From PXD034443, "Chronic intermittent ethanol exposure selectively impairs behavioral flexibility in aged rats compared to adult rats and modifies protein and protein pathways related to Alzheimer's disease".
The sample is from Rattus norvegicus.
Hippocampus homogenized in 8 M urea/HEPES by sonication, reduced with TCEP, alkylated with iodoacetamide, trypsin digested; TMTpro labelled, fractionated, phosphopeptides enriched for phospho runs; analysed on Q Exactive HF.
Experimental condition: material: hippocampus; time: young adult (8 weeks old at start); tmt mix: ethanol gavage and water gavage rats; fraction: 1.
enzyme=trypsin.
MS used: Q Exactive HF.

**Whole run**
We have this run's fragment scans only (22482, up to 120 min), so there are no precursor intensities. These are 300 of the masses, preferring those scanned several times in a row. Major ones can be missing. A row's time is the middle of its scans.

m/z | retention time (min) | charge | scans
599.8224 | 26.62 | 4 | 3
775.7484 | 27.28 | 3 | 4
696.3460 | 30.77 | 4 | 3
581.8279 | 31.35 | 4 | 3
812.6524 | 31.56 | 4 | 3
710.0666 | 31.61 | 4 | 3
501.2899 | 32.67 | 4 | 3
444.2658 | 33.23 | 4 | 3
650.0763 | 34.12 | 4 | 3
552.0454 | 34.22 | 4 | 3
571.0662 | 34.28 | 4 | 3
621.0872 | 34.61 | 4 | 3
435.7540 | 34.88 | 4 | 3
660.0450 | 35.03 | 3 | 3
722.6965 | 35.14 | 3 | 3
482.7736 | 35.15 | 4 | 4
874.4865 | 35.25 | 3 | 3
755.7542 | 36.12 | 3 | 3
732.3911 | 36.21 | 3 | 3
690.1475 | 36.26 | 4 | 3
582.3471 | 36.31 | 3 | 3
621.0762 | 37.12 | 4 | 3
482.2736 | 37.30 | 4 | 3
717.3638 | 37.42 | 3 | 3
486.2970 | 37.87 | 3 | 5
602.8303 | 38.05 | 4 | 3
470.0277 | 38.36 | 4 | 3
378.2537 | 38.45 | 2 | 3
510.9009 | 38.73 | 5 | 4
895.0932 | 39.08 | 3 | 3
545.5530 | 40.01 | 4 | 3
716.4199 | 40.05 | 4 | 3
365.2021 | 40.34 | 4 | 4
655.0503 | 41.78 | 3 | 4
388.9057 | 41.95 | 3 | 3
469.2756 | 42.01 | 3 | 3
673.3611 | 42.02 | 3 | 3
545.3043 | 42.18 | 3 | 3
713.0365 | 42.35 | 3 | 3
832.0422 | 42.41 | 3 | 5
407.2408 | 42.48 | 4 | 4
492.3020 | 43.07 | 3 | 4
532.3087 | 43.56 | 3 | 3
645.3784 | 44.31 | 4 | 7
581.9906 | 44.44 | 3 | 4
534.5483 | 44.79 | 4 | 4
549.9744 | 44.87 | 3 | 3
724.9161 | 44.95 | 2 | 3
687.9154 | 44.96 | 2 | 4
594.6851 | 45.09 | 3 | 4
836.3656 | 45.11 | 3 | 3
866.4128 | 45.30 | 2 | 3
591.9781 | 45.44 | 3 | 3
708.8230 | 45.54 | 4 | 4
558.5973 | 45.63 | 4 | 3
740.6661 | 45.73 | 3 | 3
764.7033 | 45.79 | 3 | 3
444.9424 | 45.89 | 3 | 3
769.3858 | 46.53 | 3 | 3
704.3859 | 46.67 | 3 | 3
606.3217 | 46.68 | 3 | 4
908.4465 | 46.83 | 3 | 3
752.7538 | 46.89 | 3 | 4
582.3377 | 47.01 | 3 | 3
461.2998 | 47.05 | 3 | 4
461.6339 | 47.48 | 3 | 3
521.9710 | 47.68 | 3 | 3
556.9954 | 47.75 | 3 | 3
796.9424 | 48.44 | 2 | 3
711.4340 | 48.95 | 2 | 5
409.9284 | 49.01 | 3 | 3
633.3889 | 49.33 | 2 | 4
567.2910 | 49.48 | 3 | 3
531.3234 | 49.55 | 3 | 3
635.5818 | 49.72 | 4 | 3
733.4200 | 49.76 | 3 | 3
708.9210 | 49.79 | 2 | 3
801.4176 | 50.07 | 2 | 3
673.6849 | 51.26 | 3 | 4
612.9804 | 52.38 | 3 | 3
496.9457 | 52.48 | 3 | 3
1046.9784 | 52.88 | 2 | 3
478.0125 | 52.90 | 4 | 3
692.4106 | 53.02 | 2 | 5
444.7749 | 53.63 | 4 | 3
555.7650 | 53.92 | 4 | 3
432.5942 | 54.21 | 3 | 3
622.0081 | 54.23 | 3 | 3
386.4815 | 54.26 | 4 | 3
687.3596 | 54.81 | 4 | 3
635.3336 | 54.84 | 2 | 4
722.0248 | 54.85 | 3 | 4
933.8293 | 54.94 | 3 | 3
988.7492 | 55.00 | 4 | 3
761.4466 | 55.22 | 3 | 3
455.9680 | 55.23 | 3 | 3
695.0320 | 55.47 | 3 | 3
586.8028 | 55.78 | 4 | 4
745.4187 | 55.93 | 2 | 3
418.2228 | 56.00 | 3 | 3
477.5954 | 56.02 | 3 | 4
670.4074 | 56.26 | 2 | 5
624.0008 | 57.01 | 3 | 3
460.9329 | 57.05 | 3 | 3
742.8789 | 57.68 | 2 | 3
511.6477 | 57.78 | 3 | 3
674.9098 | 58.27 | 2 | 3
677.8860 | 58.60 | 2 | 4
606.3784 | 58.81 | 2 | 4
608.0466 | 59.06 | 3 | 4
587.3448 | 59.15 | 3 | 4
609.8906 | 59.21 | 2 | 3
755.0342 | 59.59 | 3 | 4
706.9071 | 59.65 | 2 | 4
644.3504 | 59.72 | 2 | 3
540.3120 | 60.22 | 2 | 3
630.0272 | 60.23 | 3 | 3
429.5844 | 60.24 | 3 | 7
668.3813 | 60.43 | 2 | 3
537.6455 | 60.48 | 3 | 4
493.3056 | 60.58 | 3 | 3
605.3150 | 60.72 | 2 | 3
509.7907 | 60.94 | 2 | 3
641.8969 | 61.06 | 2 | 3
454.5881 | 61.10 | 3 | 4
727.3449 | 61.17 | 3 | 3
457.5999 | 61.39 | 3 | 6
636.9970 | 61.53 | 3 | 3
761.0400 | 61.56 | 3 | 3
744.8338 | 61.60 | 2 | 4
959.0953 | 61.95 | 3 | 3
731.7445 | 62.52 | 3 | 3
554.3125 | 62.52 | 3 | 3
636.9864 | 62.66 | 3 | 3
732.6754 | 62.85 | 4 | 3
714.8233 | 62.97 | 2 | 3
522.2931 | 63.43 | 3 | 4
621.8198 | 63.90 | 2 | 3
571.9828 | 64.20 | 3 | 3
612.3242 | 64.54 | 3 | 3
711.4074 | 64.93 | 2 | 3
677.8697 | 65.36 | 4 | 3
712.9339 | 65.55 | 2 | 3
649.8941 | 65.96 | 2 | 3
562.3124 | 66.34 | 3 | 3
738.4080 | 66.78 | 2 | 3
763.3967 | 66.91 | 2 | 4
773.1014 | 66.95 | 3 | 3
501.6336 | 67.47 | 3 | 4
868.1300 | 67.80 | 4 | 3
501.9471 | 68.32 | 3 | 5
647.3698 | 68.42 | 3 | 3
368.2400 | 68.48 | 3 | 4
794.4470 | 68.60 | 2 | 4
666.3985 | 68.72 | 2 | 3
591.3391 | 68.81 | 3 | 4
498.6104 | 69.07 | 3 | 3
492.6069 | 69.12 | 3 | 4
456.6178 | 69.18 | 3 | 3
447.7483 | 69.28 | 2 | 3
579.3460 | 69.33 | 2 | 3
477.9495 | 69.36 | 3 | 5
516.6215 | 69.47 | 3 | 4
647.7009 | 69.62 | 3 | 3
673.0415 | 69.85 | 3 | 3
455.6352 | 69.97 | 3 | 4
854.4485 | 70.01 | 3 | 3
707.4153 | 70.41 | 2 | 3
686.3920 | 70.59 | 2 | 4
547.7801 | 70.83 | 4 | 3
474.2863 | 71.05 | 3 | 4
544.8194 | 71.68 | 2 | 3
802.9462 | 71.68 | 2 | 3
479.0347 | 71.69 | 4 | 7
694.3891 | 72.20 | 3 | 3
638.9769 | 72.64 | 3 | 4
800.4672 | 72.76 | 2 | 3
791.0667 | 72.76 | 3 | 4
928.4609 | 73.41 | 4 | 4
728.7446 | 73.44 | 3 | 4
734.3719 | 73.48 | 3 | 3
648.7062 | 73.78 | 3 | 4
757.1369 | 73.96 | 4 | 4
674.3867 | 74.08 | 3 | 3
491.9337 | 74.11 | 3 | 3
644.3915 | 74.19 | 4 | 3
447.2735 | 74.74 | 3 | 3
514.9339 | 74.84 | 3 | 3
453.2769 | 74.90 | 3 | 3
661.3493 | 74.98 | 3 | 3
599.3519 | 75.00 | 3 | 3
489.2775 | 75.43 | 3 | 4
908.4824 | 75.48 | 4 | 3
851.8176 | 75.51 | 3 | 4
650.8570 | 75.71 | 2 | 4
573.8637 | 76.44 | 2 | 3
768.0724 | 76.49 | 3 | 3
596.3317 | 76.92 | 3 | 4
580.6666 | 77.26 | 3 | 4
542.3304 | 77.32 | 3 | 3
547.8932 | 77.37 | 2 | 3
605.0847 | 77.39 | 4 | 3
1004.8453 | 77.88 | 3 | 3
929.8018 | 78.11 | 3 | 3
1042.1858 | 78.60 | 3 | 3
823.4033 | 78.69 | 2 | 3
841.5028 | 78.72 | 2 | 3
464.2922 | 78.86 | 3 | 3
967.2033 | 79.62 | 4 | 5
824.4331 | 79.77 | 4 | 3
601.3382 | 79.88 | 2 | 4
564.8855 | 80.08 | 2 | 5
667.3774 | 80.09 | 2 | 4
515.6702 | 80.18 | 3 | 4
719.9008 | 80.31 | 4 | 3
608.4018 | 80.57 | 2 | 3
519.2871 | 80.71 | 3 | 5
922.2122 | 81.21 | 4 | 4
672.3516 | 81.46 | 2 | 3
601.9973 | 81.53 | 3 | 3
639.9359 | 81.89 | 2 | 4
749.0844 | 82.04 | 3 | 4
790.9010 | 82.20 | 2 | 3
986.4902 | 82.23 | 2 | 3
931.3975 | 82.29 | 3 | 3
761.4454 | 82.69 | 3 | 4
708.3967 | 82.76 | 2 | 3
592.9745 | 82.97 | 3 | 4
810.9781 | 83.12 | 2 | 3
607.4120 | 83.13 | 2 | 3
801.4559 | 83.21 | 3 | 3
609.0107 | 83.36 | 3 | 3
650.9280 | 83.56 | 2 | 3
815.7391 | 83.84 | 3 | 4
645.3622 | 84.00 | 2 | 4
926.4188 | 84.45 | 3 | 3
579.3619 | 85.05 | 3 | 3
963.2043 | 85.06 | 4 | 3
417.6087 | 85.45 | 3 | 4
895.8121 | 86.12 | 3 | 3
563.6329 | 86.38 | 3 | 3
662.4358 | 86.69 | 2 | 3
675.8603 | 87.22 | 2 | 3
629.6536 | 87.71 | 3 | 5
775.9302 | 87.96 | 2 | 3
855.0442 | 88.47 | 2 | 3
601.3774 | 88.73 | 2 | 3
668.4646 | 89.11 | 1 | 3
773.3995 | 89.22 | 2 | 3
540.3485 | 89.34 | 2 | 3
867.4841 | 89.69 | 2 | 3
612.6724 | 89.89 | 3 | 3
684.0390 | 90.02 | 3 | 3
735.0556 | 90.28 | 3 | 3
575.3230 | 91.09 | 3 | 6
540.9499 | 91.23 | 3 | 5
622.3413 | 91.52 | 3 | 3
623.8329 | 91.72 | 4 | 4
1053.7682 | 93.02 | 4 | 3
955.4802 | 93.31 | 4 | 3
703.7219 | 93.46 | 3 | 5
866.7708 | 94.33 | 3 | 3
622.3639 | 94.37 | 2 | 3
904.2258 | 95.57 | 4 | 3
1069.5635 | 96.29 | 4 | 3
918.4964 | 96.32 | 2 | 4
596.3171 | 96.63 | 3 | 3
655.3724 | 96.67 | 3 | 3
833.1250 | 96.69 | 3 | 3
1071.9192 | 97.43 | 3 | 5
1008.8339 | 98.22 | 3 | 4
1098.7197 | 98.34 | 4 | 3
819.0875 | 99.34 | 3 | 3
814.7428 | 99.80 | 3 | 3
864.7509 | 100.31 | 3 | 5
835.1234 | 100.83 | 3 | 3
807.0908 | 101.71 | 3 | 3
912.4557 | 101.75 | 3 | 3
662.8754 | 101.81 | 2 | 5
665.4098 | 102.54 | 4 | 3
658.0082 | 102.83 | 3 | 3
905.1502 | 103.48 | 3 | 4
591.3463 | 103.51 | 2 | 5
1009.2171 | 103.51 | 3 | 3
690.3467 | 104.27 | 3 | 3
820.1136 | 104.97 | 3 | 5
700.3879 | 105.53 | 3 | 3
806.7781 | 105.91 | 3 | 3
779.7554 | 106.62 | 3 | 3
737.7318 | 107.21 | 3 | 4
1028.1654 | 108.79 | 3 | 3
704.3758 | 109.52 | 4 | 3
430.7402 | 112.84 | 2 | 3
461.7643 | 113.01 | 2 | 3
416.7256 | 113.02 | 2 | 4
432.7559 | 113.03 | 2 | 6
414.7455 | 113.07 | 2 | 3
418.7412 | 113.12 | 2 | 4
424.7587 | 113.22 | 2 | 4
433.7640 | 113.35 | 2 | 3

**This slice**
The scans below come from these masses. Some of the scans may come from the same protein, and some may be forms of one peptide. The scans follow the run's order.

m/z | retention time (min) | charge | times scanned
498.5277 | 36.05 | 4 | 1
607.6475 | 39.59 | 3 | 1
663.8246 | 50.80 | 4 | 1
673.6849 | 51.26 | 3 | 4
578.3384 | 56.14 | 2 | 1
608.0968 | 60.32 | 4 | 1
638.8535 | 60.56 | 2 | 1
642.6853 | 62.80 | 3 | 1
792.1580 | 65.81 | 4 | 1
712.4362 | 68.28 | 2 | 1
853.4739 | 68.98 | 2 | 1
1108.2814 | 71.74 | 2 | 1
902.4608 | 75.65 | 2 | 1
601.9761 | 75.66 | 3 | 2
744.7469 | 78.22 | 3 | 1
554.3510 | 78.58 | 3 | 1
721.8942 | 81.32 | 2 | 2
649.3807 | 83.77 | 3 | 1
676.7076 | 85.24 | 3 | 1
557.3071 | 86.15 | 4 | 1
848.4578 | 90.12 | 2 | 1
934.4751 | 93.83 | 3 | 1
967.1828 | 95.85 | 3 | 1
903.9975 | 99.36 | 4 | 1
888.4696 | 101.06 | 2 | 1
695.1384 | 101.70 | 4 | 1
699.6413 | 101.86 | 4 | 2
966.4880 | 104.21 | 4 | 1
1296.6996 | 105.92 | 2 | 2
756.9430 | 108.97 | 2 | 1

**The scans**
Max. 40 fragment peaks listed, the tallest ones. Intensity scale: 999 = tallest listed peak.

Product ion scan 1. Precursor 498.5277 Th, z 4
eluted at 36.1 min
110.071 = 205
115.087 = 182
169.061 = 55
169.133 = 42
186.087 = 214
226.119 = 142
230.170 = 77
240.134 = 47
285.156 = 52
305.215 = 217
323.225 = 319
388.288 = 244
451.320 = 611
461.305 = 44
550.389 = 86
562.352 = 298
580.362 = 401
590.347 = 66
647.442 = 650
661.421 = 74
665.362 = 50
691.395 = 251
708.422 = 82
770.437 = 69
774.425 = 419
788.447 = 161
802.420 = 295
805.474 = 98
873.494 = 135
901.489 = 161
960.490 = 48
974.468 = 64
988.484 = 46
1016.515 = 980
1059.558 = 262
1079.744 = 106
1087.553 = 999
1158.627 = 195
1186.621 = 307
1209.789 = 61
Fragment assignments:
- imm(H), 110.071
- int PQ, 226.119
- whole tag, 305.215
- y1, 451.320
- y2-H2O, 562.352
- y2, 580.362
- b3, 665.362
- y3-NH3, 691.395
- y3, 708.422
- a4, 774.425
- y4-NH3, 788.447
- b4, 802.420
- y4, 805.474
- a5, 873.494
- b5, 901.489
- b6, 1016.515
- a7, 1059.558
- b7, 1087.553
- a8, 1158.627
- b8, 1186.621
Potential peptides:
1. [TMTpro]-LSC[Carbamidomethyl]HVDAVPQEK[TMTpro] (0.99)

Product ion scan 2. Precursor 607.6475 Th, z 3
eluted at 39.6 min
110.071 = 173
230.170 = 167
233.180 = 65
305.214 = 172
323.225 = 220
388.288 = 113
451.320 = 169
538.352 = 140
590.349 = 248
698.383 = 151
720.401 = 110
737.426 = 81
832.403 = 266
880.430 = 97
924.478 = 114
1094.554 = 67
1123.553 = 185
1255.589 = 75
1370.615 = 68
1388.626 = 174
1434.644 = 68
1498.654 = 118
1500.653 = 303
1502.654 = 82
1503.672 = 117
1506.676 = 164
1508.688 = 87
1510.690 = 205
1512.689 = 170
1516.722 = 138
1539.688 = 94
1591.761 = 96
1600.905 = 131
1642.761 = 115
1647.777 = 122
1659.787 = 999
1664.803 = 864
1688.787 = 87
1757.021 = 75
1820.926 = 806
Fragment assignments:
- whole tag, 305.214
- y1, 451.320
- y2, 538.352
- y3, 698.383
- b3-NH3, 720.401
- b3, 737.426
- b4-NH3, 880.430
- y5, 924.478
- b6, 1123.553
- b8, 1370.615
- prec, 1820.926
Potential peptides:
1. [TMTpro]-RFEC[Carbamidomethyl]PEC[Carbamidomethyl]SK[TMTpro] (0.90)

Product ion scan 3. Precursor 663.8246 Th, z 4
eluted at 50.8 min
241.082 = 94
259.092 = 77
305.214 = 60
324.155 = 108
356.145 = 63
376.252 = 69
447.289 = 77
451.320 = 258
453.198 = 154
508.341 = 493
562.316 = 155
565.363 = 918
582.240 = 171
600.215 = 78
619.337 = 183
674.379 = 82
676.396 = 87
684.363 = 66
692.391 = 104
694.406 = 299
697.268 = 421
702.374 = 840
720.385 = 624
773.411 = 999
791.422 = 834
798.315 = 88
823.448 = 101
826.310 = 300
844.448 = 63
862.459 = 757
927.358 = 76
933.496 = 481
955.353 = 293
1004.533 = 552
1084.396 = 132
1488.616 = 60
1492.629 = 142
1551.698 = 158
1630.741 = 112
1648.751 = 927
Fragment assignments:
- int EE-H2O, 241.082
- int EE, 259.092
- whole tag, 305.214
- int PPE, 324.155
- int PEE, 356.145
- b1, 376.252
- b2, 447.289
- y1, 451.320
- int PPEE, 453.198
- y2, 508.341
- b3, 562.316
- y3, 565.363
- int PPEEE, 582.240
- int PEEED, 600.215
- b4, 619.337
- y4-H2O, 676.396
- a5, 692.391
- y4, 694.406
- int PPEEED, 697.268
- b5-H2O, 702.374
- b5, 720.385
- b6-H2O, 773.411
- b6, 791.422
- y5, 823.448
- b7-H2O, 844.448
- b7, 862.459
- b8, 933.496
- b9, 1004.533
- y11, 1551.698
- y12-H2O, 1630.741
- y12, 1648.751
Potential peptides:
1. [TMTpro]-AADGTAAAAPPEEEDEEEGGK[TMTpro] (0.99)

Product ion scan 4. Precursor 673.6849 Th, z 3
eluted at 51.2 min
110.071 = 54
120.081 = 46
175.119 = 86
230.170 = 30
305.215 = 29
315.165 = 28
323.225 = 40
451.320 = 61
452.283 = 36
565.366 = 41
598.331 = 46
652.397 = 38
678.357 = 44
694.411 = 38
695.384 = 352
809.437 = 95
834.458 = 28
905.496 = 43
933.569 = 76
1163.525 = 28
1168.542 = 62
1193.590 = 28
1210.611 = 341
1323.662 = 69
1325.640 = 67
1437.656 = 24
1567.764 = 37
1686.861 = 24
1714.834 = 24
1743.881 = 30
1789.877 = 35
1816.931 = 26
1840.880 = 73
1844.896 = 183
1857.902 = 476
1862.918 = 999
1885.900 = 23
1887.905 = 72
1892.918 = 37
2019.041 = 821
Fragment assignments:
- imm(F), 120.081
- y1, 175.119
- whole tag, 305.215
- b1, 452.283
- b2, 565.366
- y6, 598.331
- y7-NH3, 678.357
- b3, 694.411
- y7, 695.384
- b4, 809.437
- y8-NH3, 834.458
- y9-NH3, 905.496
- y11-NH3, 1193.590
- y11, 1210.611
- y12, 1325.640
- y13-NH3, 1437.656
- y14, 1567.764
- b12, 1686.861
- b13, 1743.881
- prec, 2019.041
Potential peptides:
1. [TMTpro]-FLEN[Deamidated]C[Carbamidomethyl]QARPPPAGTR (0.99)

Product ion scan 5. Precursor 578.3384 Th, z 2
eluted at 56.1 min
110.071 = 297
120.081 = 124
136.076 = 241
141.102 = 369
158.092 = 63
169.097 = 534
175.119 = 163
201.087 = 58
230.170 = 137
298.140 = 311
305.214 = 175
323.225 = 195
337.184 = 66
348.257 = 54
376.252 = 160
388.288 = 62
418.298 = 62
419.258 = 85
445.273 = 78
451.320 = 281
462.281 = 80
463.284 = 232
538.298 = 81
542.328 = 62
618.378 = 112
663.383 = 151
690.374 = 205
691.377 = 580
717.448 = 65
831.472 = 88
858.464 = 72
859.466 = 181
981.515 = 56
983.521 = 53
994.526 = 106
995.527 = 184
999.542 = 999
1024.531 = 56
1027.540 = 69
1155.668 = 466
Fragment assignments:
- imm(Y), 136.076
- y1-NH3, 158.092
- y1, 175.119
- whole tag, 305.214
- a1, 348.257
- b1, 376.252
- y4, 538.298
- b3, 618.378
- prec, 1155.668
Potential peptides:
1. [TMTpro]-ALESLYR (0.75)

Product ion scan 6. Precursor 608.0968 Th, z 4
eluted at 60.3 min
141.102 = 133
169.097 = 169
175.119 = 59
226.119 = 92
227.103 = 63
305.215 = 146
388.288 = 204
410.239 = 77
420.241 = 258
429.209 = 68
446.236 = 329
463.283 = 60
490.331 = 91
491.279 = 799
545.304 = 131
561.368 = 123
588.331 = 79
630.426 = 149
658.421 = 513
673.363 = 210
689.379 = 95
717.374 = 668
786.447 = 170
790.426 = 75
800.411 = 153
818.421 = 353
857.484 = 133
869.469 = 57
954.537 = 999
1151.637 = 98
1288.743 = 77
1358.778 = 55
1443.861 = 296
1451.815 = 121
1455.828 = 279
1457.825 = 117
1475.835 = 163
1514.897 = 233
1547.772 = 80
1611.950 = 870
Fragment assignments:
- int AP-CO, 141.102
- int AP, 169.097
- y1, 175.119
- int PAG, 226.119
- int PE, 227.103
- whole tag, 305.215
- int PALQ, 410.239
- b1, 420.241
- y4-NH3, 429.209
- y4, 446.236
- a2, 463.283
- int GK[TMTpro], 490.331
- b2, 491.279
- y5, 545.304
- int AGK[TMTpro], 561.368
- b3, 588.331
- int PAGK[TMTpro], 658.421
- y6, 673.363
- a4, 689.379
- b4, 717.374
- y7, 786.447
- a5, 790.426
- b5-H2O, 800.411
- b5, 818.421
- y8, 857.484
- y9, 954.537
- y11, 1443.861
- b9-H2O, 1457.825
- b9, 1475.835
- y12, 1514.897
- y13, 1611.950
Potential peptides:
1. [TMTpro]-DAPETPAGK[TMTpro]PALQVPSSR (0.99)

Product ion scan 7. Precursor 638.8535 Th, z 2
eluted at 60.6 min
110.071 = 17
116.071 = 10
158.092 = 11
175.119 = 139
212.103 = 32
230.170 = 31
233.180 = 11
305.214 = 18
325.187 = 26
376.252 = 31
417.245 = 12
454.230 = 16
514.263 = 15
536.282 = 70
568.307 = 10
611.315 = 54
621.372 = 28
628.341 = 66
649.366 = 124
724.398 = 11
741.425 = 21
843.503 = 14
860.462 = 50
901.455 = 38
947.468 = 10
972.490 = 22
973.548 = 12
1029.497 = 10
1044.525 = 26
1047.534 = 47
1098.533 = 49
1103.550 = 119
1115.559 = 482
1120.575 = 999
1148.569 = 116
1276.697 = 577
Fragment assignments:
- y1-NH3, 158.092
- y1, 175.119
- whole tag, 305.214
- int LPN, 325.187
- b1, 376.252
- y3, 417.245
- int PNLE, 454.230
- y4-NH3, 514.263
- b2, 536.282
- y5-NH3, 611.315
- a3, 621.372
- y5, 628.341
- b3, 649.366
- y6-NH3, 724.398
- y6, 741.425
- b5, 860.462
- y7, 901.455
- b6, 973.548
- prec, 1276.697
Potential peptides:
1. [TMTpro]-AC[Carbamidomethyl]LPNLER (0.99)

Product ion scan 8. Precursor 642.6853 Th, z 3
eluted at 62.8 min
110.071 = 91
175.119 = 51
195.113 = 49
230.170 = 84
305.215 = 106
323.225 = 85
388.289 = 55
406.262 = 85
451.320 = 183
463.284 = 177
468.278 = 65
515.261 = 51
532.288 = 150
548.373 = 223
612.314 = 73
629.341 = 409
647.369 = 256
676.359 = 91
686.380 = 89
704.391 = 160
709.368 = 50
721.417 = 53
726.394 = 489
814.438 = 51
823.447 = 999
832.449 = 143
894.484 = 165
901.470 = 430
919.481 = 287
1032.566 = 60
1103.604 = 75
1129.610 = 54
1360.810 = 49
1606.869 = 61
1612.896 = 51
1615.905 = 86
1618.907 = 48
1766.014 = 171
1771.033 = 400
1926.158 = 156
Fragment assignments:
- y1, 175.119
- int PP, 195.113
- whole tag, 305.215
- b1, 406.262
- b2, 463.284
- y4-NH3, 515.261
- y4, 532.288
- y5-NH3, 612.314
- y5, 629.341
- b4, 647.369
- b5-H2O, 686.380
- b5, 704.391
- y6-NH3, 709.368
- y6, 726.394
- b6-H2O, 814.438
- y7, 823.447
- b6, 832.449
- y8, 894.484
- b7-H2O, 901.470
- b7, 919.481
- b8, 1032.566
- b9, 1103.604
Potential peptides:
1. [TMTpro]-TGPSGQSLAPPPPPYR (0.99)

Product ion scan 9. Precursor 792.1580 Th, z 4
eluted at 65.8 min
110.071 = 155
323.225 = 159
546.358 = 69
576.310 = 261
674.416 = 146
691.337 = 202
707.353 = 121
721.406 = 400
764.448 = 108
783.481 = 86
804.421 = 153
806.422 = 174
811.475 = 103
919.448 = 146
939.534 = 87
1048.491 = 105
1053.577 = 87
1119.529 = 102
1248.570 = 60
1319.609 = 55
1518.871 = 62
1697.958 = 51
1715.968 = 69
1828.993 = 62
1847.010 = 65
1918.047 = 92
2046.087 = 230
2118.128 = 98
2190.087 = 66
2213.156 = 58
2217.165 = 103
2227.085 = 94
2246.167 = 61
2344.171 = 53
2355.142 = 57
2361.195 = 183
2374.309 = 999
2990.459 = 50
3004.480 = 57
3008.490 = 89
Fragment assignments:
- imm(H), 110.071
- y7-NH3, 811.475
- b17, 2190.087
- y21-NH3, 2355.142
Potential peptides:
1. [TMTpro]-IVEFHHSHIGQTPAESDFQLLEVAR selected as M+1 (0.25)
2. [TMTpro]-IVEFHHSHIGQ[Deamidated]TPAESDFQLLEVAR (0.20)
3. [TMTpro]-NSYRLSWGTENLDNVALSSSPIHSGR selected as M+1 (0.10)
4. [TMTpro]-IVEFHHSHIGQTPAESDFQ[Deamidated]LLEVAR (0.10)

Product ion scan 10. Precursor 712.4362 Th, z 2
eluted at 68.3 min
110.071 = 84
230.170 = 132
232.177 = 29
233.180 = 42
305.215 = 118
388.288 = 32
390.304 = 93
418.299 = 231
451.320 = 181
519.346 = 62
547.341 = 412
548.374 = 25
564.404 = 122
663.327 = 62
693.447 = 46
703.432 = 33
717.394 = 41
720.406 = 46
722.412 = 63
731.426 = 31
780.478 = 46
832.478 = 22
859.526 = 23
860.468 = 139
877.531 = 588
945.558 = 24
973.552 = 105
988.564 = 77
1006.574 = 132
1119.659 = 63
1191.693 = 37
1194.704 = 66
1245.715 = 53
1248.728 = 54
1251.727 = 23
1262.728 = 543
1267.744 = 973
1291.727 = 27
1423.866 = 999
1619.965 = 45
Fragment assignments:
- whole tag, 305.215
- a1, 390.304
- b1, 418.299
- y1, 451.320
- a2, 519.346
- b2, 547.341
- y2, 564.404
- y3, 693.447
- prec-H2O++, 703.432
- b4, 731.426
- y4, 780.478
- a5, 832.478
- y5-H2O, 859.526
- b5, 860.468
- y5, 877.531
- a6, 945.558
- b6, 973.552
- y6-H2O, 988.564
- y6, 1006.574
- prec, 1423.866
Potential peptides:
1. [TMTpro]-LEPSELK[TMTpro] (0.99)

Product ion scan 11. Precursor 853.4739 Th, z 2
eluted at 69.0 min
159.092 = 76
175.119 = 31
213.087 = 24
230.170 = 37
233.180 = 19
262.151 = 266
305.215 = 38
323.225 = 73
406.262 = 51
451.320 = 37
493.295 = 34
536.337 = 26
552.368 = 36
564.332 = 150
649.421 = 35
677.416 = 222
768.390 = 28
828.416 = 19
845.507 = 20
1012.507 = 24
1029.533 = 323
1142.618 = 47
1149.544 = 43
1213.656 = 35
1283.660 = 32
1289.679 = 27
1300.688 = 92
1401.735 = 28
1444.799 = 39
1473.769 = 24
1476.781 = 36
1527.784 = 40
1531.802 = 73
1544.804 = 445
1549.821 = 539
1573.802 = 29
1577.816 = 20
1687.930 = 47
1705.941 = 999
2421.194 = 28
Fragment assignments:
- y1, 175.119
- y2, 262.151
- whole tag, 305.215
- b1, 406.262
- b2, 493.295
- a3, 536.337
- b3, 564.332
- a4, 649.421
- b4, 677.416
- b6, 845.507
- y10-NH3, 1012.507
- y10, 1029.533
- y11, 1142.618
- y12, 1213.656
- y13-NH3, 1283.660
- y13, 1300.688
- b12, 1444.799
- prec, 1705.941
Potential peptides:
1. [TMTpro]-TSAIPASVNLADSR (0.99)

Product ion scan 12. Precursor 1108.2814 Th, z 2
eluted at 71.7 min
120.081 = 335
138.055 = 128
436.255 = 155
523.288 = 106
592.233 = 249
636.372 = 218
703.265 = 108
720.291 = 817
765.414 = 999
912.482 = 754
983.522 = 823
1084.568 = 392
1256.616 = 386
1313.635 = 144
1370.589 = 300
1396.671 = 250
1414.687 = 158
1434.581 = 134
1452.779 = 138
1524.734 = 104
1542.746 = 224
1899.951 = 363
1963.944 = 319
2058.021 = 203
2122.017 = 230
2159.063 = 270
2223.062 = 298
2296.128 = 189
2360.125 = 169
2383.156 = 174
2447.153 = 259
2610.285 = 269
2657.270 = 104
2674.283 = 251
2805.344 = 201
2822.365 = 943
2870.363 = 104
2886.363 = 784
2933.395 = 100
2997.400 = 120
Fragment assignments: none
Potential peptides: not identified

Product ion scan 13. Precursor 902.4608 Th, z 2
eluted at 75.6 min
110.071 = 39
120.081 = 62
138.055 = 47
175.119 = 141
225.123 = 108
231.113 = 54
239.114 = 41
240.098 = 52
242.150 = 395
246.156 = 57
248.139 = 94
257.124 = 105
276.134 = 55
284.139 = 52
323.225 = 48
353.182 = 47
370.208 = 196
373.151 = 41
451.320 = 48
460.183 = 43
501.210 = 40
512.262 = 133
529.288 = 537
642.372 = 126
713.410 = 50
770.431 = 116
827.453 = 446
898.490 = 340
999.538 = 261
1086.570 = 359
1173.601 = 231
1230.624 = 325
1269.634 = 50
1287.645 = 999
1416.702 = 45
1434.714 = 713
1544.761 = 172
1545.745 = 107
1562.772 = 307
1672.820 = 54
Fragment assignments:
- imm(F), 120.081
- y1, 175.119
- b2-NH3, 225.123
- b2, 242.150
- y2, 246.156
- int QF-CO, 248.139
- int QQ, 257.124
- int QF, 276.134
- int PW, 284.139
- b3-NH3, 353.182
- b3, 370.208
- y4-NH3, 512.262
- y4, 529.288
- y5, 642.372
- y6, 713.410
- y7, 770.431
- y8, 827.453
- y9, 898.490
- y10, 999.538
- y11, 1086.570
- y12, 1173.601
- y13, 1230.624
- y14-H2O, 1269.634
- y14, 1287.645
- y15-H2O, 1416.702
- y15, 1434.714
- y16-H2O, 1544.761
- y16-NH3, 1545.745
- y16, 1562.772
- y17-H2O, 1672.820
Potential peptides:
1. LQQFGGSSTAGGALPWAR (0.99)

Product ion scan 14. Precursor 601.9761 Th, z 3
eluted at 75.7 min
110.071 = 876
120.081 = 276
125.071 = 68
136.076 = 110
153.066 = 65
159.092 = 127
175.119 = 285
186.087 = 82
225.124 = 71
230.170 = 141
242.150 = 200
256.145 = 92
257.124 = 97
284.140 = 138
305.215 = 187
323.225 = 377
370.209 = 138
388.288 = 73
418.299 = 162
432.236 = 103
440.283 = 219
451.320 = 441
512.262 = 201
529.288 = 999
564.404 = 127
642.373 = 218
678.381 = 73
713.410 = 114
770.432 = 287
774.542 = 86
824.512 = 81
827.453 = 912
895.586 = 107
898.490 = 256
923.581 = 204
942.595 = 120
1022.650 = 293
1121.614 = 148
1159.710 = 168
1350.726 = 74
Same neutral mass as scan 13, at another charge and at about the same time. Shared peaks include that scan's b3, y1, y4, y5, y6, y7, y8 and y9.
Fragment assignments:
- imm(F), 120.081
- imm(W), 159.092
- y1, 175.119
- int AGG, 186.087
- b2-NH3, 225.124
- b2, 242.150
- int PW-CO, 256.145
- int QQ, 257.124
- int PW, 284.140
- b3, 370.209
- y3, 432.236
- y4-NH3, 512.262
- y4, 529.288
- y5, 642.373
- y6, 713.410
- y7, 770.432
- y8, 827.453
- y9, 898.490
Potential peptides:
1. LQQFGGSSTAGGALPWAR (0.99)

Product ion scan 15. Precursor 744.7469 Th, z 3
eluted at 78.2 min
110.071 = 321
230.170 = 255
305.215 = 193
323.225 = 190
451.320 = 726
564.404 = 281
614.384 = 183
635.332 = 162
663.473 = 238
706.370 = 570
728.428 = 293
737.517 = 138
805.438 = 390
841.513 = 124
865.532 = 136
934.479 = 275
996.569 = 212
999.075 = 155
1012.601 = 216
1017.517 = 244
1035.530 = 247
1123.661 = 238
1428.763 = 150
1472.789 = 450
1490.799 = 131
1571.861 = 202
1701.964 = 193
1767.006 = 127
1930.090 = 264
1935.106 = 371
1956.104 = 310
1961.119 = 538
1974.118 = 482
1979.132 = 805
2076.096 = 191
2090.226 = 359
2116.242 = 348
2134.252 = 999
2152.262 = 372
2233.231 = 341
Fragment assignments:
- whole tag, 305.215
- y1, 451.320
- y2, 614.384
- b3, 635.332
- b4, 706.370
- y3, 728.428
- b5, 805.438
- y4, 841.513
- b6, 934.479
- b7-H2O, 1017.517
- b7, 1035.530
Potential peptides:
1. [TMTpro]-NSEAVETLNQLNYK[TMTpro] selected as M+1 (0.99)

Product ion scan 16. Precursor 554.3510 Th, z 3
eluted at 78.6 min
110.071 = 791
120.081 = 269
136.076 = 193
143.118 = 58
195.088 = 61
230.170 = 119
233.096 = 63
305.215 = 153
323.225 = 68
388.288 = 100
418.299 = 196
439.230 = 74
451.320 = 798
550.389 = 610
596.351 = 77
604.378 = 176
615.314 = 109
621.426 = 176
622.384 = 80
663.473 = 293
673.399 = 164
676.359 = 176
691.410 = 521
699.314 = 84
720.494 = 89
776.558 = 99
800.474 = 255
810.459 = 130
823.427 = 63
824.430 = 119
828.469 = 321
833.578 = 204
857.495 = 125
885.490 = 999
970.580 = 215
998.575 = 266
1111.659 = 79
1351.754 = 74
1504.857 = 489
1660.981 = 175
Fragment assignments:
- imm(H), 110.071
- int HG, 195.088
- whole tag, 305.215
- b1, 418.299
- y1, 451.320
- y2, 550.389
- b2, 604.378
- y8++, 622.384
- y3, 663.473
- b3-H2O, 673.399
- b3, 691.410
- y4, 776.558
- a4, 800.474
- b4-H2O, 810.459
- b4, 828.469
- y5, 833.578
- a5, 857.495
- b5, 885.490
- a6, 970.580
- b6, 998.575
- b7, 1111.659
Potential peptides:
1. [TMTpro]-IWSHGLLVK[TMTpro] (0.99)

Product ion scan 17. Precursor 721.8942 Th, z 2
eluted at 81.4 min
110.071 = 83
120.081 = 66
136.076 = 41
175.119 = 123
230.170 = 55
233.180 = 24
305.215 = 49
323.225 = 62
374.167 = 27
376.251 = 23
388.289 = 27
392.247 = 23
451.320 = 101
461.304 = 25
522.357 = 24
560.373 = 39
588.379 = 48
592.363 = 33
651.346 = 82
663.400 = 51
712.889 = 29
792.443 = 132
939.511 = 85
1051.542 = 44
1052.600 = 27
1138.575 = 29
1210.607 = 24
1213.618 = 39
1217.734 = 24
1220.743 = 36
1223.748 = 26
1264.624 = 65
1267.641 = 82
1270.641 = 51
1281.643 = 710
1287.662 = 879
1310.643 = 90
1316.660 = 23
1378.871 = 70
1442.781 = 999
Fragment assignments:
- imm(F), 120.081
- y1, 175.119
- whole tag, 305.215
- y3-NH3, 374.167
- b1, 392.247
- b3, 592.363
- y5, 651.346
- b4, 663.400
- prec-H2O++, 712.889
- b5, 792.443
- b6, 939.511
- y9, 1051.542
- b7, 1052.600
- prec, 1442.781
Potential peptides:
1. [TMTpro]-SSLAEFISER (0.99)

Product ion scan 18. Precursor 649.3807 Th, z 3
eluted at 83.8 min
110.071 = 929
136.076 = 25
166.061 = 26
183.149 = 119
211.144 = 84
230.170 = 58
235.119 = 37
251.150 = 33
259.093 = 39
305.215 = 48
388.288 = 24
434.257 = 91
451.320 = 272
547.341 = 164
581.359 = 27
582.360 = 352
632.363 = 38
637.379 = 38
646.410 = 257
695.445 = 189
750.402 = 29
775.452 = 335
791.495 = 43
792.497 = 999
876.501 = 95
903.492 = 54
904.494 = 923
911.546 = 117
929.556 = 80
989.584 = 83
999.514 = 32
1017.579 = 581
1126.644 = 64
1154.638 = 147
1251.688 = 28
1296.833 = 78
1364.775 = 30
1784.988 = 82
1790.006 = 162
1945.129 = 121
Fragment assignments:
- imm(H), 110.071
- int PL-CO, 183.149
- int PL, 211.144
- int HP, 235.119
- int LH, 251.150
- int EE, 259.093
- whole tag, 305.215
- b1, 434.257
- y1, 451.320
- b2, 547.341
- y2, 582.360
- b3, 646.410
- y3, 695.445
- b4, 775.452
- y4, 792.497
- a5, 876.501
- b5, 904.494
- y5, 929.556
- a6, 989.584
- b6, 1017.579
- a7, 1126.644
- b7, 1154.638
- b8, 1251.688
- b9, 1364.775
Potential peptides:
1. [TMTpro]-ELVEELHPLMK[TMTpro] (0.99)

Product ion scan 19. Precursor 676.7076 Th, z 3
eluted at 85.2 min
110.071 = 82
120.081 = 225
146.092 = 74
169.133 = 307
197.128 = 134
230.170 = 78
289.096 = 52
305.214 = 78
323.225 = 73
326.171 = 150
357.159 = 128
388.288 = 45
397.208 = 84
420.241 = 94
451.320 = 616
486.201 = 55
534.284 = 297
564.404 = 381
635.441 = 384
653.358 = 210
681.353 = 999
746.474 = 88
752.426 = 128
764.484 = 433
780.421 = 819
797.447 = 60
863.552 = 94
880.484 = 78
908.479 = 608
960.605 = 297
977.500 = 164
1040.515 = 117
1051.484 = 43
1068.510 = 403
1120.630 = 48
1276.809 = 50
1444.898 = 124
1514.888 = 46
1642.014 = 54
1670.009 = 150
Fragment assignments:
- imm(F), 120.081
- int PV-CO, 169.133
- int PV, 197.128
- int QC[Carbamidomethyl], 289.096
- whole tag, 305.214
- int PVE, 326.171
- int C[Carbamidomethyl]PV, 357.159
- int PVEA, 397.208
- b1, 420.241
- y1, 451.320
- int C[Carbamidomethyl]PVE, 486.201
- b2, 534.284
- y2, 564.404
- y3, 635.441
- a3, 653.358
- b3, 681.353
- y4-H2O, 746.474
- a4, 752.426
- y4, 764.484
- b4, 780.421
- y5, 863.552
- a5, 880.484
- b5, 908.479
- y6, 960.605
- a6, 1040.515
- b6-NH3, 1051.484
- b6, 1068.510
- y7, 1120.630
Potential peptides:
1. [TMTpro]-DNFVQC[Carbamidomethyl]PVEALK[TMTpro] (0.99)

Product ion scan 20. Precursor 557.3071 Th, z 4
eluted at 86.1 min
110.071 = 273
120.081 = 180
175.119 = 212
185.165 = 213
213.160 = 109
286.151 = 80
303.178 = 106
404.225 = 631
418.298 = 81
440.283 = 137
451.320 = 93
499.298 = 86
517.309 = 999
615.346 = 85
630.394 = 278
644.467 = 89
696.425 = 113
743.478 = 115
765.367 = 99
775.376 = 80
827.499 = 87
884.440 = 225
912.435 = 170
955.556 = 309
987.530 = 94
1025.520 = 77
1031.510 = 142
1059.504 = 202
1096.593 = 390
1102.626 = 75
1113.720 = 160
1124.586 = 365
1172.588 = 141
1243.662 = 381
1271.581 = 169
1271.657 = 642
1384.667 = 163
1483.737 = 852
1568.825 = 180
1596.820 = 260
Fragment assignments:
- imm(H), 110.071
- imm(F), 120.081
- y1, 175.119
- y2-NH3, 286.151
- y2, 303.178
- y3, 404.225
- y4-H2O, 499.298
- y4, 517.309
- y5, 630.394
- y6, 743.478
- b4, 827.499
- y8, 955.556
- b5, 987.530
- a6, 1096.593
- y9, 1102.626
- b6, 1124.586
- a7, 1243.662
- b7, 1271.657
- b9, 1483.737
- a10, 1568.825
- b10, 1596.820
Potential peptides:
1. [TMTpro]-VLFYC[Carbamidomethyl]HFPDLLLTQR (0.98)

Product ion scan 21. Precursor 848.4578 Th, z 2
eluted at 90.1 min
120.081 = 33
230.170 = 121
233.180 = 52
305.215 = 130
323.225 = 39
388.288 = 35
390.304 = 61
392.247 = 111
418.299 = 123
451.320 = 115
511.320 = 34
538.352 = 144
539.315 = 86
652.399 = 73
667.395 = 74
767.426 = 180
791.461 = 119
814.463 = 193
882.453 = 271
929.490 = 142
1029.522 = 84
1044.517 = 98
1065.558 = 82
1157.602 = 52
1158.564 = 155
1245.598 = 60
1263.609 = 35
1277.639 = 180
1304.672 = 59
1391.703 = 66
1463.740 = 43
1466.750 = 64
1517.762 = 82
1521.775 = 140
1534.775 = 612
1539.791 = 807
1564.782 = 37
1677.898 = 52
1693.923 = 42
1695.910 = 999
Fragment assignments:
- imm(F), 120.081
- whole tag, 305.215
- b1, 392.247
- y1, 451.320
- a2, 511.320
- y2, 538.352
- b2, 539.315
- b3, 652.399
- y3, 667.395
- b4, 767.426
- y4, 814.463
- b5, 882.453
- y5, 929.490
- b6, 1029.522
- y6, 1044.517
- y7, 1157.602
- b7, 1158.564
- b8, 1245.598
- y8, 1304.672
- prec, 1695.910
Potential peptides:
1. [TMTpro]-SFLDDFESK[TMTpro] (0.99)

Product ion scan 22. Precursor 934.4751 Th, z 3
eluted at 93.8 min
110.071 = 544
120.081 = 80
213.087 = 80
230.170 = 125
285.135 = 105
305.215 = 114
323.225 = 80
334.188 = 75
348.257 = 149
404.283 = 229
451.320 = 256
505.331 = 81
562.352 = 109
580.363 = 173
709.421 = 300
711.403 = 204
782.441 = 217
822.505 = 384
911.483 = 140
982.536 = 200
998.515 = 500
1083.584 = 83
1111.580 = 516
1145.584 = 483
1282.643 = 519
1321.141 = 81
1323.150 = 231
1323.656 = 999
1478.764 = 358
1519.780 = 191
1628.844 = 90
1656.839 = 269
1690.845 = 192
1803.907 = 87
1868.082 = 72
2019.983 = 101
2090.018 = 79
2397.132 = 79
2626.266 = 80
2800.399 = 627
Fragment assignments:
- imm(H), 110.071
- imm(F), 120.081
- int PD, 213.087
- int HF, 285.135
- whole tag, 305.215
- int PVH, 334.188
- b1, 404.283
- y1, 451.320
- b2, 505.331
- b3, 562.352
- y2, 580.363
- b4, 709.421
- y3, 711.403
- y4, 782.441
- b5, 822.505
- y5, 911.483
- b6, 982.536
- y6, 998.515
- a7, 1083.584
- b7, 1111.580
- y7, 1145.584
- y8, 1282.643
- b9, 1323.656
- y10, 1478.764
- b11, 1519.780
- a12, 1628.844
- b12, 1656.839
- y12, 1690.845
- b13, 1803.907
- b15, 2019.983
Potential peptides:
1. [TMTpro]-VTGFLC[Carbamidomethyl]EPDPVHFSEAMEK[TMTpro] (0.99)

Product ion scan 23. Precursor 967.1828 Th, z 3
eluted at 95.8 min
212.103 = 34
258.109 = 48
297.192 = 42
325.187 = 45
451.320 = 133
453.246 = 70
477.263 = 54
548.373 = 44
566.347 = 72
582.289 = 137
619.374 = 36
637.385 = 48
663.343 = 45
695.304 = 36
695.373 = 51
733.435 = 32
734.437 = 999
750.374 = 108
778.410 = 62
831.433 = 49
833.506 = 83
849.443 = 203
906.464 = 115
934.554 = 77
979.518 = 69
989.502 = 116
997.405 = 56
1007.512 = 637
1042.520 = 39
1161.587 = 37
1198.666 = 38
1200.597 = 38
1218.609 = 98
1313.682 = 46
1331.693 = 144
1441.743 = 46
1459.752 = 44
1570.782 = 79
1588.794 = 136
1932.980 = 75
Fragment assignments:
- int PGG, 212.103
- int QE, 258.109
- int PGGI, 325.187
- y1, 451.320
- int PGGIQ, 453.246
- b2, 477.263
- y2, 566.347
- int PGGIQE, 582.289
- y3-H2O, 619.374
- y3, 637.385
- b3, 663.343
- y4, 734.437
- b4, 750.374
- b5-H2O, 831.433
- y5, 833.506
- b5, 849.443
- b6, 906.464
- y6, 934.554
- a7, 979.518
- b7-H2O, 989.502
- b7, 1007.512
- b9, 1161.587
- y8, 1198.666
- b10-H2O, 1200.597
- b10, 1218.609
- b11-H2O, 1313.682
- b11, 1331.693
- b12-H2O, 1441.743
- b12, 1459.752
- b13-H2O, 1570.782
- b13, 1588.794
Potential peptides:
1. [TMTpro]-GDWSVGTPGGIQEITYTVPADK[TMTpro] (0.99)

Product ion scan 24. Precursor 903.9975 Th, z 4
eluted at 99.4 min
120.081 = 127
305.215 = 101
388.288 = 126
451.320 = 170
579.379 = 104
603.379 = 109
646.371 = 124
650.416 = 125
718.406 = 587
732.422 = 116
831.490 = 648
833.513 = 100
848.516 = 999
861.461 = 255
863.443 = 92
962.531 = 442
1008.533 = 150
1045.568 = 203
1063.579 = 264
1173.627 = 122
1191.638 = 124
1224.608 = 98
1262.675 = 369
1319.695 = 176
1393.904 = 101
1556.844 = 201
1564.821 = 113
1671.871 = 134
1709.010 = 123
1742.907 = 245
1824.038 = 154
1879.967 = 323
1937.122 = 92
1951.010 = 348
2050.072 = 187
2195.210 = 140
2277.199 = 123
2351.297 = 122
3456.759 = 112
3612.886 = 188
Fragment assignments:
- whole tag, 305.215
- y1, 451.320
- y2, 579.379
- b3, 603.379
- y3, 650.416
- b4, 718.406
- b5, 831.490
- y5, 848.516
- b6, 962.531
- b7-H2O, 1045.568
- b7, 1063.579
- b8-H2O, 1173.627
- b8, 1191.638
- b9, 1262.675
- b10, 1319.695
- y7, 1393.904
- y10, 1709.010
- y11, 1824.038
- y12, 1937.122
- y14, 2195.210
- y16, 2351.297
Potential peptides:
1. [TMTpro]-NIADLMTQAGVEELDAEN[Deamidated]K[TMTpro]IPTAQK[TMTpro] (0.95)

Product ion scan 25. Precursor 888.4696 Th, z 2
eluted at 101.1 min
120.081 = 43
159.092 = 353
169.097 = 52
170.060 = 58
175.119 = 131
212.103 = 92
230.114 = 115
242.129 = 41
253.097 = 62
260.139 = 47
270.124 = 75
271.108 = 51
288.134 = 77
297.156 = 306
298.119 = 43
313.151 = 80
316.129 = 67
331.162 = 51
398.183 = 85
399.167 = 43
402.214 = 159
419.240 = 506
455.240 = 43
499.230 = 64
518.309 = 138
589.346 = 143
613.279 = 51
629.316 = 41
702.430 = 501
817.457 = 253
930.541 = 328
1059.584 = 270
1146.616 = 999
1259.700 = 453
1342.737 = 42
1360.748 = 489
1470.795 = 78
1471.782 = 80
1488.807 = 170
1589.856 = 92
Fragment assignments:
- imm(F), 120.081
- imm(W), 159.092
- y1, 175.119
- int TQ-H2O, 212.103
- int TQ, 230.114
- a2, 260.139
- b2-H2O, 270.124
- b2, 288.134
- int TQT-H2O, 313.151
- int TQT, 331.162
- b3-H2O, 398.183
- b3-NH3, 399.167
- y3-NH3, 402.214
- y3, 419.240
- b4-H2O, 499.230
- y4, 518.309
- y5, 589.346
- y6, 702.430
- y7, 817.457
- y8, 930.541
- y9, 1059.584
- y10, 1146.616
- y11, 1259.700
- y12-H2O, 1342.737
- y12, 1360.748
- y13-H2O, 1470.795
- y13-NH3, 1471.782
- y13, 1488.807
- y14, 1589.856
Potential peptides:
1. WTQTLSELDLAVPFR (0.99)

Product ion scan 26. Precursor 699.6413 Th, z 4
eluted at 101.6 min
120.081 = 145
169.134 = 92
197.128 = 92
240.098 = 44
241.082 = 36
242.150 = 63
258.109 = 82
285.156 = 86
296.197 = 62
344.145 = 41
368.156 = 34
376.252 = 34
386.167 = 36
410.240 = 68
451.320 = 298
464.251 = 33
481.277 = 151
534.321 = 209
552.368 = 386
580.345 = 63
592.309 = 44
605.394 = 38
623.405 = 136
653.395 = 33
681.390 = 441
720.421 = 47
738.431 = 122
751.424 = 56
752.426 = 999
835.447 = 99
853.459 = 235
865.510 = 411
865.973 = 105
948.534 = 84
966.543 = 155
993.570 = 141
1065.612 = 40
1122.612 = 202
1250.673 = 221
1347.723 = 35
Fragment assignments:
- imm(F), 120.081
- int PV-CO, 169.134
- int PV, 197.128
- int QE-H2O, 240.098
- int LQ, 242.150
- int QE, 258.109
- int VNA, 285.156
- int PVV, 296.197
- int IDD, 344.145
- int QEQ-H2O, 368.156
- b1, 376.252
- int QEQ, 386.167
- int PVVN, 410.240
- y1, 451.320
- int PVVNA, 481.277
- b3, 534.321
- y2, 552.368
- int PVVNAV, 580.345
- y3-H2O, 605.394
- y3, 623.405
- a4, 653.395
- b4, 681.390
- y4-H2O, 720.421
- y4, 738.431
- b5, 752.426
- y5-H2O, 835.447
- y5, 853.459
- b6, 865.510
- y6-H2O, 948.534
- y6, 966.543
- b7, 993.570
- y7, 1065.612
- b8, 1122.612
- b9, 1250.673
- b10, 1347.723
Potential peptides:
1. [TMTpro]-ASAFALQEQPVVNAVIDDATK[TMTpro] (0.99)

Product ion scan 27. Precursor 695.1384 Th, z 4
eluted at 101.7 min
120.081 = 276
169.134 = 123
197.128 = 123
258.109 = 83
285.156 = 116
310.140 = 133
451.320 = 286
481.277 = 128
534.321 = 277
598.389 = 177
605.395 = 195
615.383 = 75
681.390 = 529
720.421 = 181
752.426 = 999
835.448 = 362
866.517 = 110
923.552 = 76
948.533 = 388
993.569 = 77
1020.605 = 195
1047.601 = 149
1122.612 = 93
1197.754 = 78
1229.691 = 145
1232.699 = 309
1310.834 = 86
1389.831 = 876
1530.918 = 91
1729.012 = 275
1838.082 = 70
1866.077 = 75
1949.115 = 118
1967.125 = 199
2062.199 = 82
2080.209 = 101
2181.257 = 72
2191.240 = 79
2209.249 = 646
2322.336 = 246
Relative to scan 26, the neutral mass is about 18.01 Da lighter. The peaks in common include that scan's b3, b4, b5, b7, b8 and y1. Moved by the same mass: scan 26's y3 to 605.395, y4 to 720.421, y5 to 835.448, y6 to 948.533, y7 to 1047.601.
Fragment assignments:
- imm(F), 120.081
- int PV-CO, 169.134
- int PV, 197.128
- int QE, 258.109
- int VNA, 285.156
- y1, 451.320
- int PVVNA, 481.277
- b3, 534.321
- y3, 605.395
- b4, 681.390
- y4, 720.421
- b5, 752.426
- y5, 835.448
- y6, 948.533
- b7, 993.569
- y7, 1047.601
- b8, 1122.612
Potential peptides:
1. [TMTpro]-ASAFALQEQPVVNAVIDDAT[Dehydrated]K[TMTpro] (0.85)

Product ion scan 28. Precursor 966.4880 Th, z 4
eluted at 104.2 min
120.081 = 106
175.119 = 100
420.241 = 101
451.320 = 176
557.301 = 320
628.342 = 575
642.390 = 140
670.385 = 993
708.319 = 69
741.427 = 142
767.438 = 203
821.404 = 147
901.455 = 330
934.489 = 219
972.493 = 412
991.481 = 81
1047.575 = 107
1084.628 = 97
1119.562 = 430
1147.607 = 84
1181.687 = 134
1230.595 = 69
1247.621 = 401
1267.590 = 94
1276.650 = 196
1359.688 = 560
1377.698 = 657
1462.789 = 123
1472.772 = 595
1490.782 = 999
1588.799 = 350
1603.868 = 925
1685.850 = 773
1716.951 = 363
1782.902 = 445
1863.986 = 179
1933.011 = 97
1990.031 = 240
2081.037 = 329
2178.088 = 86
Compared with scan 7, this peptide measures about 2586.23 Da heavier. Shared peaks include scan 7's y1, y5, y6 and y7.
Fragment assignments:
- imm(F), 120.081
- y1, 175.119
- b1, 420.241
- b2, 557.301
- y5, 628.342
- a3, 642.390
- b3, 670.385
- y6, 741.427
- b4, 767.438
- y7, 901.455
- y8, 972.493
- y17-H2O++, 991.481
- y9, 1119.562
- b8, 1147.607
- y10-NH3, 1230.595
- y10, 1247.621
- b9, 1276.650
- b10-H2O, 1359.688
- b10, 1377.698
- a11, 1462.789
- b11-H2O, 1472.772
- b11, 1490.782
- y13, 1588.799
- b12, 1603.868
- y14, 1685.850
- b13, 1716.951
- y15, 1782.902
- b14, 1863.986
- b16, 2081.037
- b17, 2178.088
Potential peptides:
1. [TMTpro]-DHLPPPGEETLILM[Oxidation]C[Carbamidomethyl]GPPPMIQFAC[Carbamidomethyl]LPNLER (0.99)

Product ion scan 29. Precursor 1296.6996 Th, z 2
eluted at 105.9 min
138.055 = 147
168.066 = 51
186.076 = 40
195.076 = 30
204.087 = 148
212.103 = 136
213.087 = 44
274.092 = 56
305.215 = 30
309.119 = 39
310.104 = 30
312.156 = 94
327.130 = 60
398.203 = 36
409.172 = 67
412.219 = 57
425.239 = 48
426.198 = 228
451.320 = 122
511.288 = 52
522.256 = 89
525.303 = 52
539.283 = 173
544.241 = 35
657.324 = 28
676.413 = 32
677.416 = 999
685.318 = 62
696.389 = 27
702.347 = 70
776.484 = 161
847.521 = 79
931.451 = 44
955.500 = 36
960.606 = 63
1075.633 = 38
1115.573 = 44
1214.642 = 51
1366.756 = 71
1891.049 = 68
Fragment assignments:
- b2-NH3, 195.076
- b2, 212.103
- int PD, 213.087
- whole tag, 305.215
- b3-H2O, 309.119
- b3-NH3, 310.104
- int PDV, 312.156
- b3, 327.130
- a4, 398.203
- b4-NH3, 409.172
- int PSLN, 412.219
- int PDVL, 425.239
- b4, 426.198
- y1, 451.320
- a5, 511.288
- b5-NH3, 522.256
- int PSLNI, 525.303
- b5, 539.283
- y3, 677.416
- b6-NH3, 685.318
- b6, 702.347
- y4, 776.484
- y5, 847.521
- y6, 960.606
- y7, 1075.633
- y10, 1366.756
- y15, 1891.049
Potential peptides:
1. NPDVLYPSLNIGSFDLAVPEK[TMTpro] (0.99)

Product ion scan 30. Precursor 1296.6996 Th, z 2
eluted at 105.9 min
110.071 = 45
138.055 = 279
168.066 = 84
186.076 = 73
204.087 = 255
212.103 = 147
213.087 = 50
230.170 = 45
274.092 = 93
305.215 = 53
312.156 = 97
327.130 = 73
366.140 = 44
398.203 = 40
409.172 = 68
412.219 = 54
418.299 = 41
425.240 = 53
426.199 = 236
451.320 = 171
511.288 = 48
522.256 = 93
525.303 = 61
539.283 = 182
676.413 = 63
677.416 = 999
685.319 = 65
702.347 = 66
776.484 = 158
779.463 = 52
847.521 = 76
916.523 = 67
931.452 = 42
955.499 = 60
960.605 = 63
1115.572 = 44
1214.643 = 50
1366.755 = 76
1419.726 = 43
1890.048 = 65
Same precursor as scan 29 and at about the same time. The peaks in common include scan 29's b5, b6, y1, y3, y4, y5, y6 and y10.
Fragment assignments:
- b2, 212.103
- int PD, 213.087
- whole tag, 305.215
- int PDV, 312.156
- b3, 327.130
- a4, 398.203
- b4-NH3, 409.172
- int PSLN, 412.219
- int PDVL, 425.240
- b4, 426.199
- y1, 451.320
- a5, 511.288
- b5-NH3, 522.256
- int PSLNI, 525.303
- b5, 539.283
- y3, 677.416
- b6-NH3, 685.319
- b6, 702.347
- y4, 776.484
- y5, 847.521
- y6, 960.605
- y10, 1366.755
Potential peptides:
1. NPDVLYPSLNIGSFDLAVPEK[TMTpro] (0.99)

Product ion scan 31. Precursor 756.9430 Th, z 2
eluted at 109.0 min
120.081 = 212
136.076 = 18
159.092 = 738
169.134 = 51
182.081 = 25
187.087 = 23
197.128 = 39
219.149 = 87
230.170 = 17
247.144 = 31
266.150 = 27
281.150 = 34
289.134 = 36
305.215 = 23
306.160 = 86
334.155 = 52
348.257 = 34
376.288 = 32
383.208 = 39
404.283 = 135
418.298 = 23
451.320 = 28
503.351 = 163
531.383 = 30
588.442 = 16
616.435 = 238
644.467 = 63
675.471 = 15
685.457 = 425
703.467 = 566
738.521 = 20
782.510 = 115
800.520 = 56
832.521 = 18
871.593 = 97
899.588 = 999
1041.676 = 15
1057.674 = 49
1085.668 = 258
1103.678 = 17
Fragment assignments:
- imm(F), 120.081
- imm(Y), 136.076
- imm(W), 159.092
- int PV-CO, 169.134
- y1, 182.081
- int PV, 197.128
- int FV-CO, 219.149
- int FV, 247.144
- y2, 281.150
- whole tag, 305.215
- int WF-CO, 306.160
- int WF, 334.155
- a1, 376.288
- int PVW, 383.208
- b1, 404.283
- b2, 503.351
- a3, 588.442
- b3, 616.435
- a4, 675.471
- b4-H2O, 685.457
- b4, 703.467
- b5-H2O, 782.510
- b5, 800.520
- a6, 871.593
- b6, 899.588
- a7, 1057.674
- b7, 1085.668
Potential peptides:
1. [TMTpro]-VVLSPVWFVY (0.99)

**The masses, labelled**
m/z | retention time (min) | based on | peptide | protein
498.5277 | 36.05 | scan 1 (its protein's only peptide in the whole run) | [TMTpro]-LSC[Carbamidomethyl]HVDAVPQEK[TMTpro] | Mdga1 (rests on one peptide)
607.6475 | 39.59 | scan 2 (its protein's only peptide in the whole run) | [TMTpro]-RFEC[Carbamidomethyl]PEC[Carbamidomethyl]SK[TMTpro] | Sp4 (rests on one peptide)
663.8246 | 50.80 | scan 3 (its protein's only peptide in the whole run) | [TMTpro]-AADGTAAAAPPEEEDEEEGGK[TMTpro] | Farp1 (rests on one peptide)
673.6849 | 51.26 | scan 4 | [TMTpro]-FLEN[Deamidated]C[Carbamidomethyl]QARPPPAGTR | Shank1
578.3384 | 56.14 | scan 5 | [TMTpro]-ALESLYR (uncertain) | Fry, if the peptide is right
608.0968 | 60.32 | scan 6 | [TMTpro]-DAPETPAGK[TMTpro]PALQVPSSR | Wipf2
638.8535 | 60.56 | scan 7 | [TMTpro]-AC[Carbamidomethyl]LPNLER | Cyb5r3
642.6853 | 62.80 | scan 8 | [TMTpro]-TGPSGQSLAPPPPPYR | Wipf2
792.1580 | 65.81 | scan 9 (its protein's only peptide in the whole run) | [TMTpro]-IVEFHHSHIGQTPAESDFQLLEVAR selected as M+1 (only a guess) | Farp1, if the peptide is right (rests on one peptide)
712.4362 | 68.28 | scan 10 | [TMTpro]-LEPSELK[TMTpro] | Srrm2
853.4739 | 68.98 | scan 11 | [TMTpro]-TSAIPASVNLADSR | Srrm2
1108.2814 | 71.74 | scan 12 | not assigned | -
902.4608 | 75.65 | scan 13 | LQQFGGSSTAGGALPWAR | Shank1
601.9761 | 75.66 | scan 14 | LQQFGGSSTAGGALPWAR | Shank1
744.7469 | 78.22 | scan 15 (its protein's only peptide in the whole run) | [TMTpro]-NSEAVETLNQLNYK[TMTpro] selected as M+1 | Lmtk2 (rests on one peptide)
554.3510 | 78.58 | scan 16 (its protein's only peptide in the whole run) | [TMTpro]-IWSHGLLVK[TMTpro] | Dennd5b (rests on one peptide)
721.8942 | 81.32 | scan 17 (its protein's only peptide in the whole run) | [TMTpro]-SSLAEFISER | Pigu (rests on one peptide)
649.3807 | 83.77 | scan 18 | [TMTpro]-ELVEELHPLMK[TMTpro] | Fry
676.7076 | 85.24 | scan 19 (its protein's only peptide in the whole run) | [TMTpro]-DNFVQC[Carbamidomethyl]PVEALK[TMTpro] | Noct (rests on one peptide)
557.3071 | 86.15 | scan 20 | [TMTpro]-VLFYC[Carbamidomethyl]HFPDLLLTQR | Alg2
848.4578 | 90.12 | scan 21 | [TMTpro]-SFLDDFESK[TMTpro] | Wipf2
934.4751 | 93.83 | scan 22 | [TMTpro]-VTGFLC[Carbamidomethyl]EPDPVHFSEAMEK[TMTpro] | Alg2
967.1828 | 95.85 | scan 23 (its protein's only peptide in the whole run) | [TMTpro]-GDWSVGTPGGIQEITYTVPADK[TMTpro] | Fubp3 (rests on one peptide)
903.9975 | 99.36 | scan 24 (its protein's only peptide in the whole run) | [TMTpro]-NIADLMTQAGVEELDAEN[Deamidated]K[TMTpro]IPTAQK[TMTpro] | Hsbp1 (rests on one peptide)
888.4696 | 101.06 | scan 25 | WTQTLSELDLAVPFR | Nudc
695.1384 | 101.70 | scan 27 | [TMTpro]-ASAFALQEQPVVNAVIDDAT[Dehydrated]K[TMTpro] | Dlst
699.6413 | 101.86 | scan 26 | [TMTpro]-ASAFALQEQPVVNAVIDDATK[TMTpro] | Dlst
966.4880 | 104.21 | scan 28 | [TMTpro]-DHLPPPGEETLILM[Oxidation]C[Carbamidomethyl]GPPPMIQFAC[Carbamidomethyl]LPNLER | Cyb5r3
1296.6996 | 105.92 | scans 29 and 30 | NPDVLYPSLNIGSFDLAVPEK[TMTpro] | Alg2
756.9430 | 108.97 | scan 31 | [TMTpro]-VVLSPVWFVY | Cyb5r3

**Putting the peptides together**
- Scans 4, 13 and 14: 2 peptides of SH3 and multiple ankyrin repeat domains protein 1 (Shank1, Q9WV48). These scans cover residues 1500-1514 and 1884-1901 of its 2167 residues.
- Scans 6, 8 and 21: 3 peptides of WAS/WASL interacting protein family, member 2 (Wipf2, D3ZUD3). These scans cover residues 102-119, 241-256 and 391-399 of its 440 residues.
- Scans 7, 28 and 31: 3 peptides of NADH-cytochrome b5 reductase 3 (Cyb5r3, P20070). These scans cover residues 11-20 and 260-290 of its 301 residues.
- Scans 10 and 11: 2 peptides of Serine/arginine repetitive matrix 2 (Srrm2, A0A8I6A2Y2). These scans cover residues 1126-1132 and 2203-2216 of its 2707 residues.
- Scans 20, 22, 29 and 30: 3 peptides of Alpha-1,3/1,6-mannosyltransferase ALG2 (Alg2, A6KJG8). These scans cover residues 133-147, 195-215 and 357-375 of its 415 residues.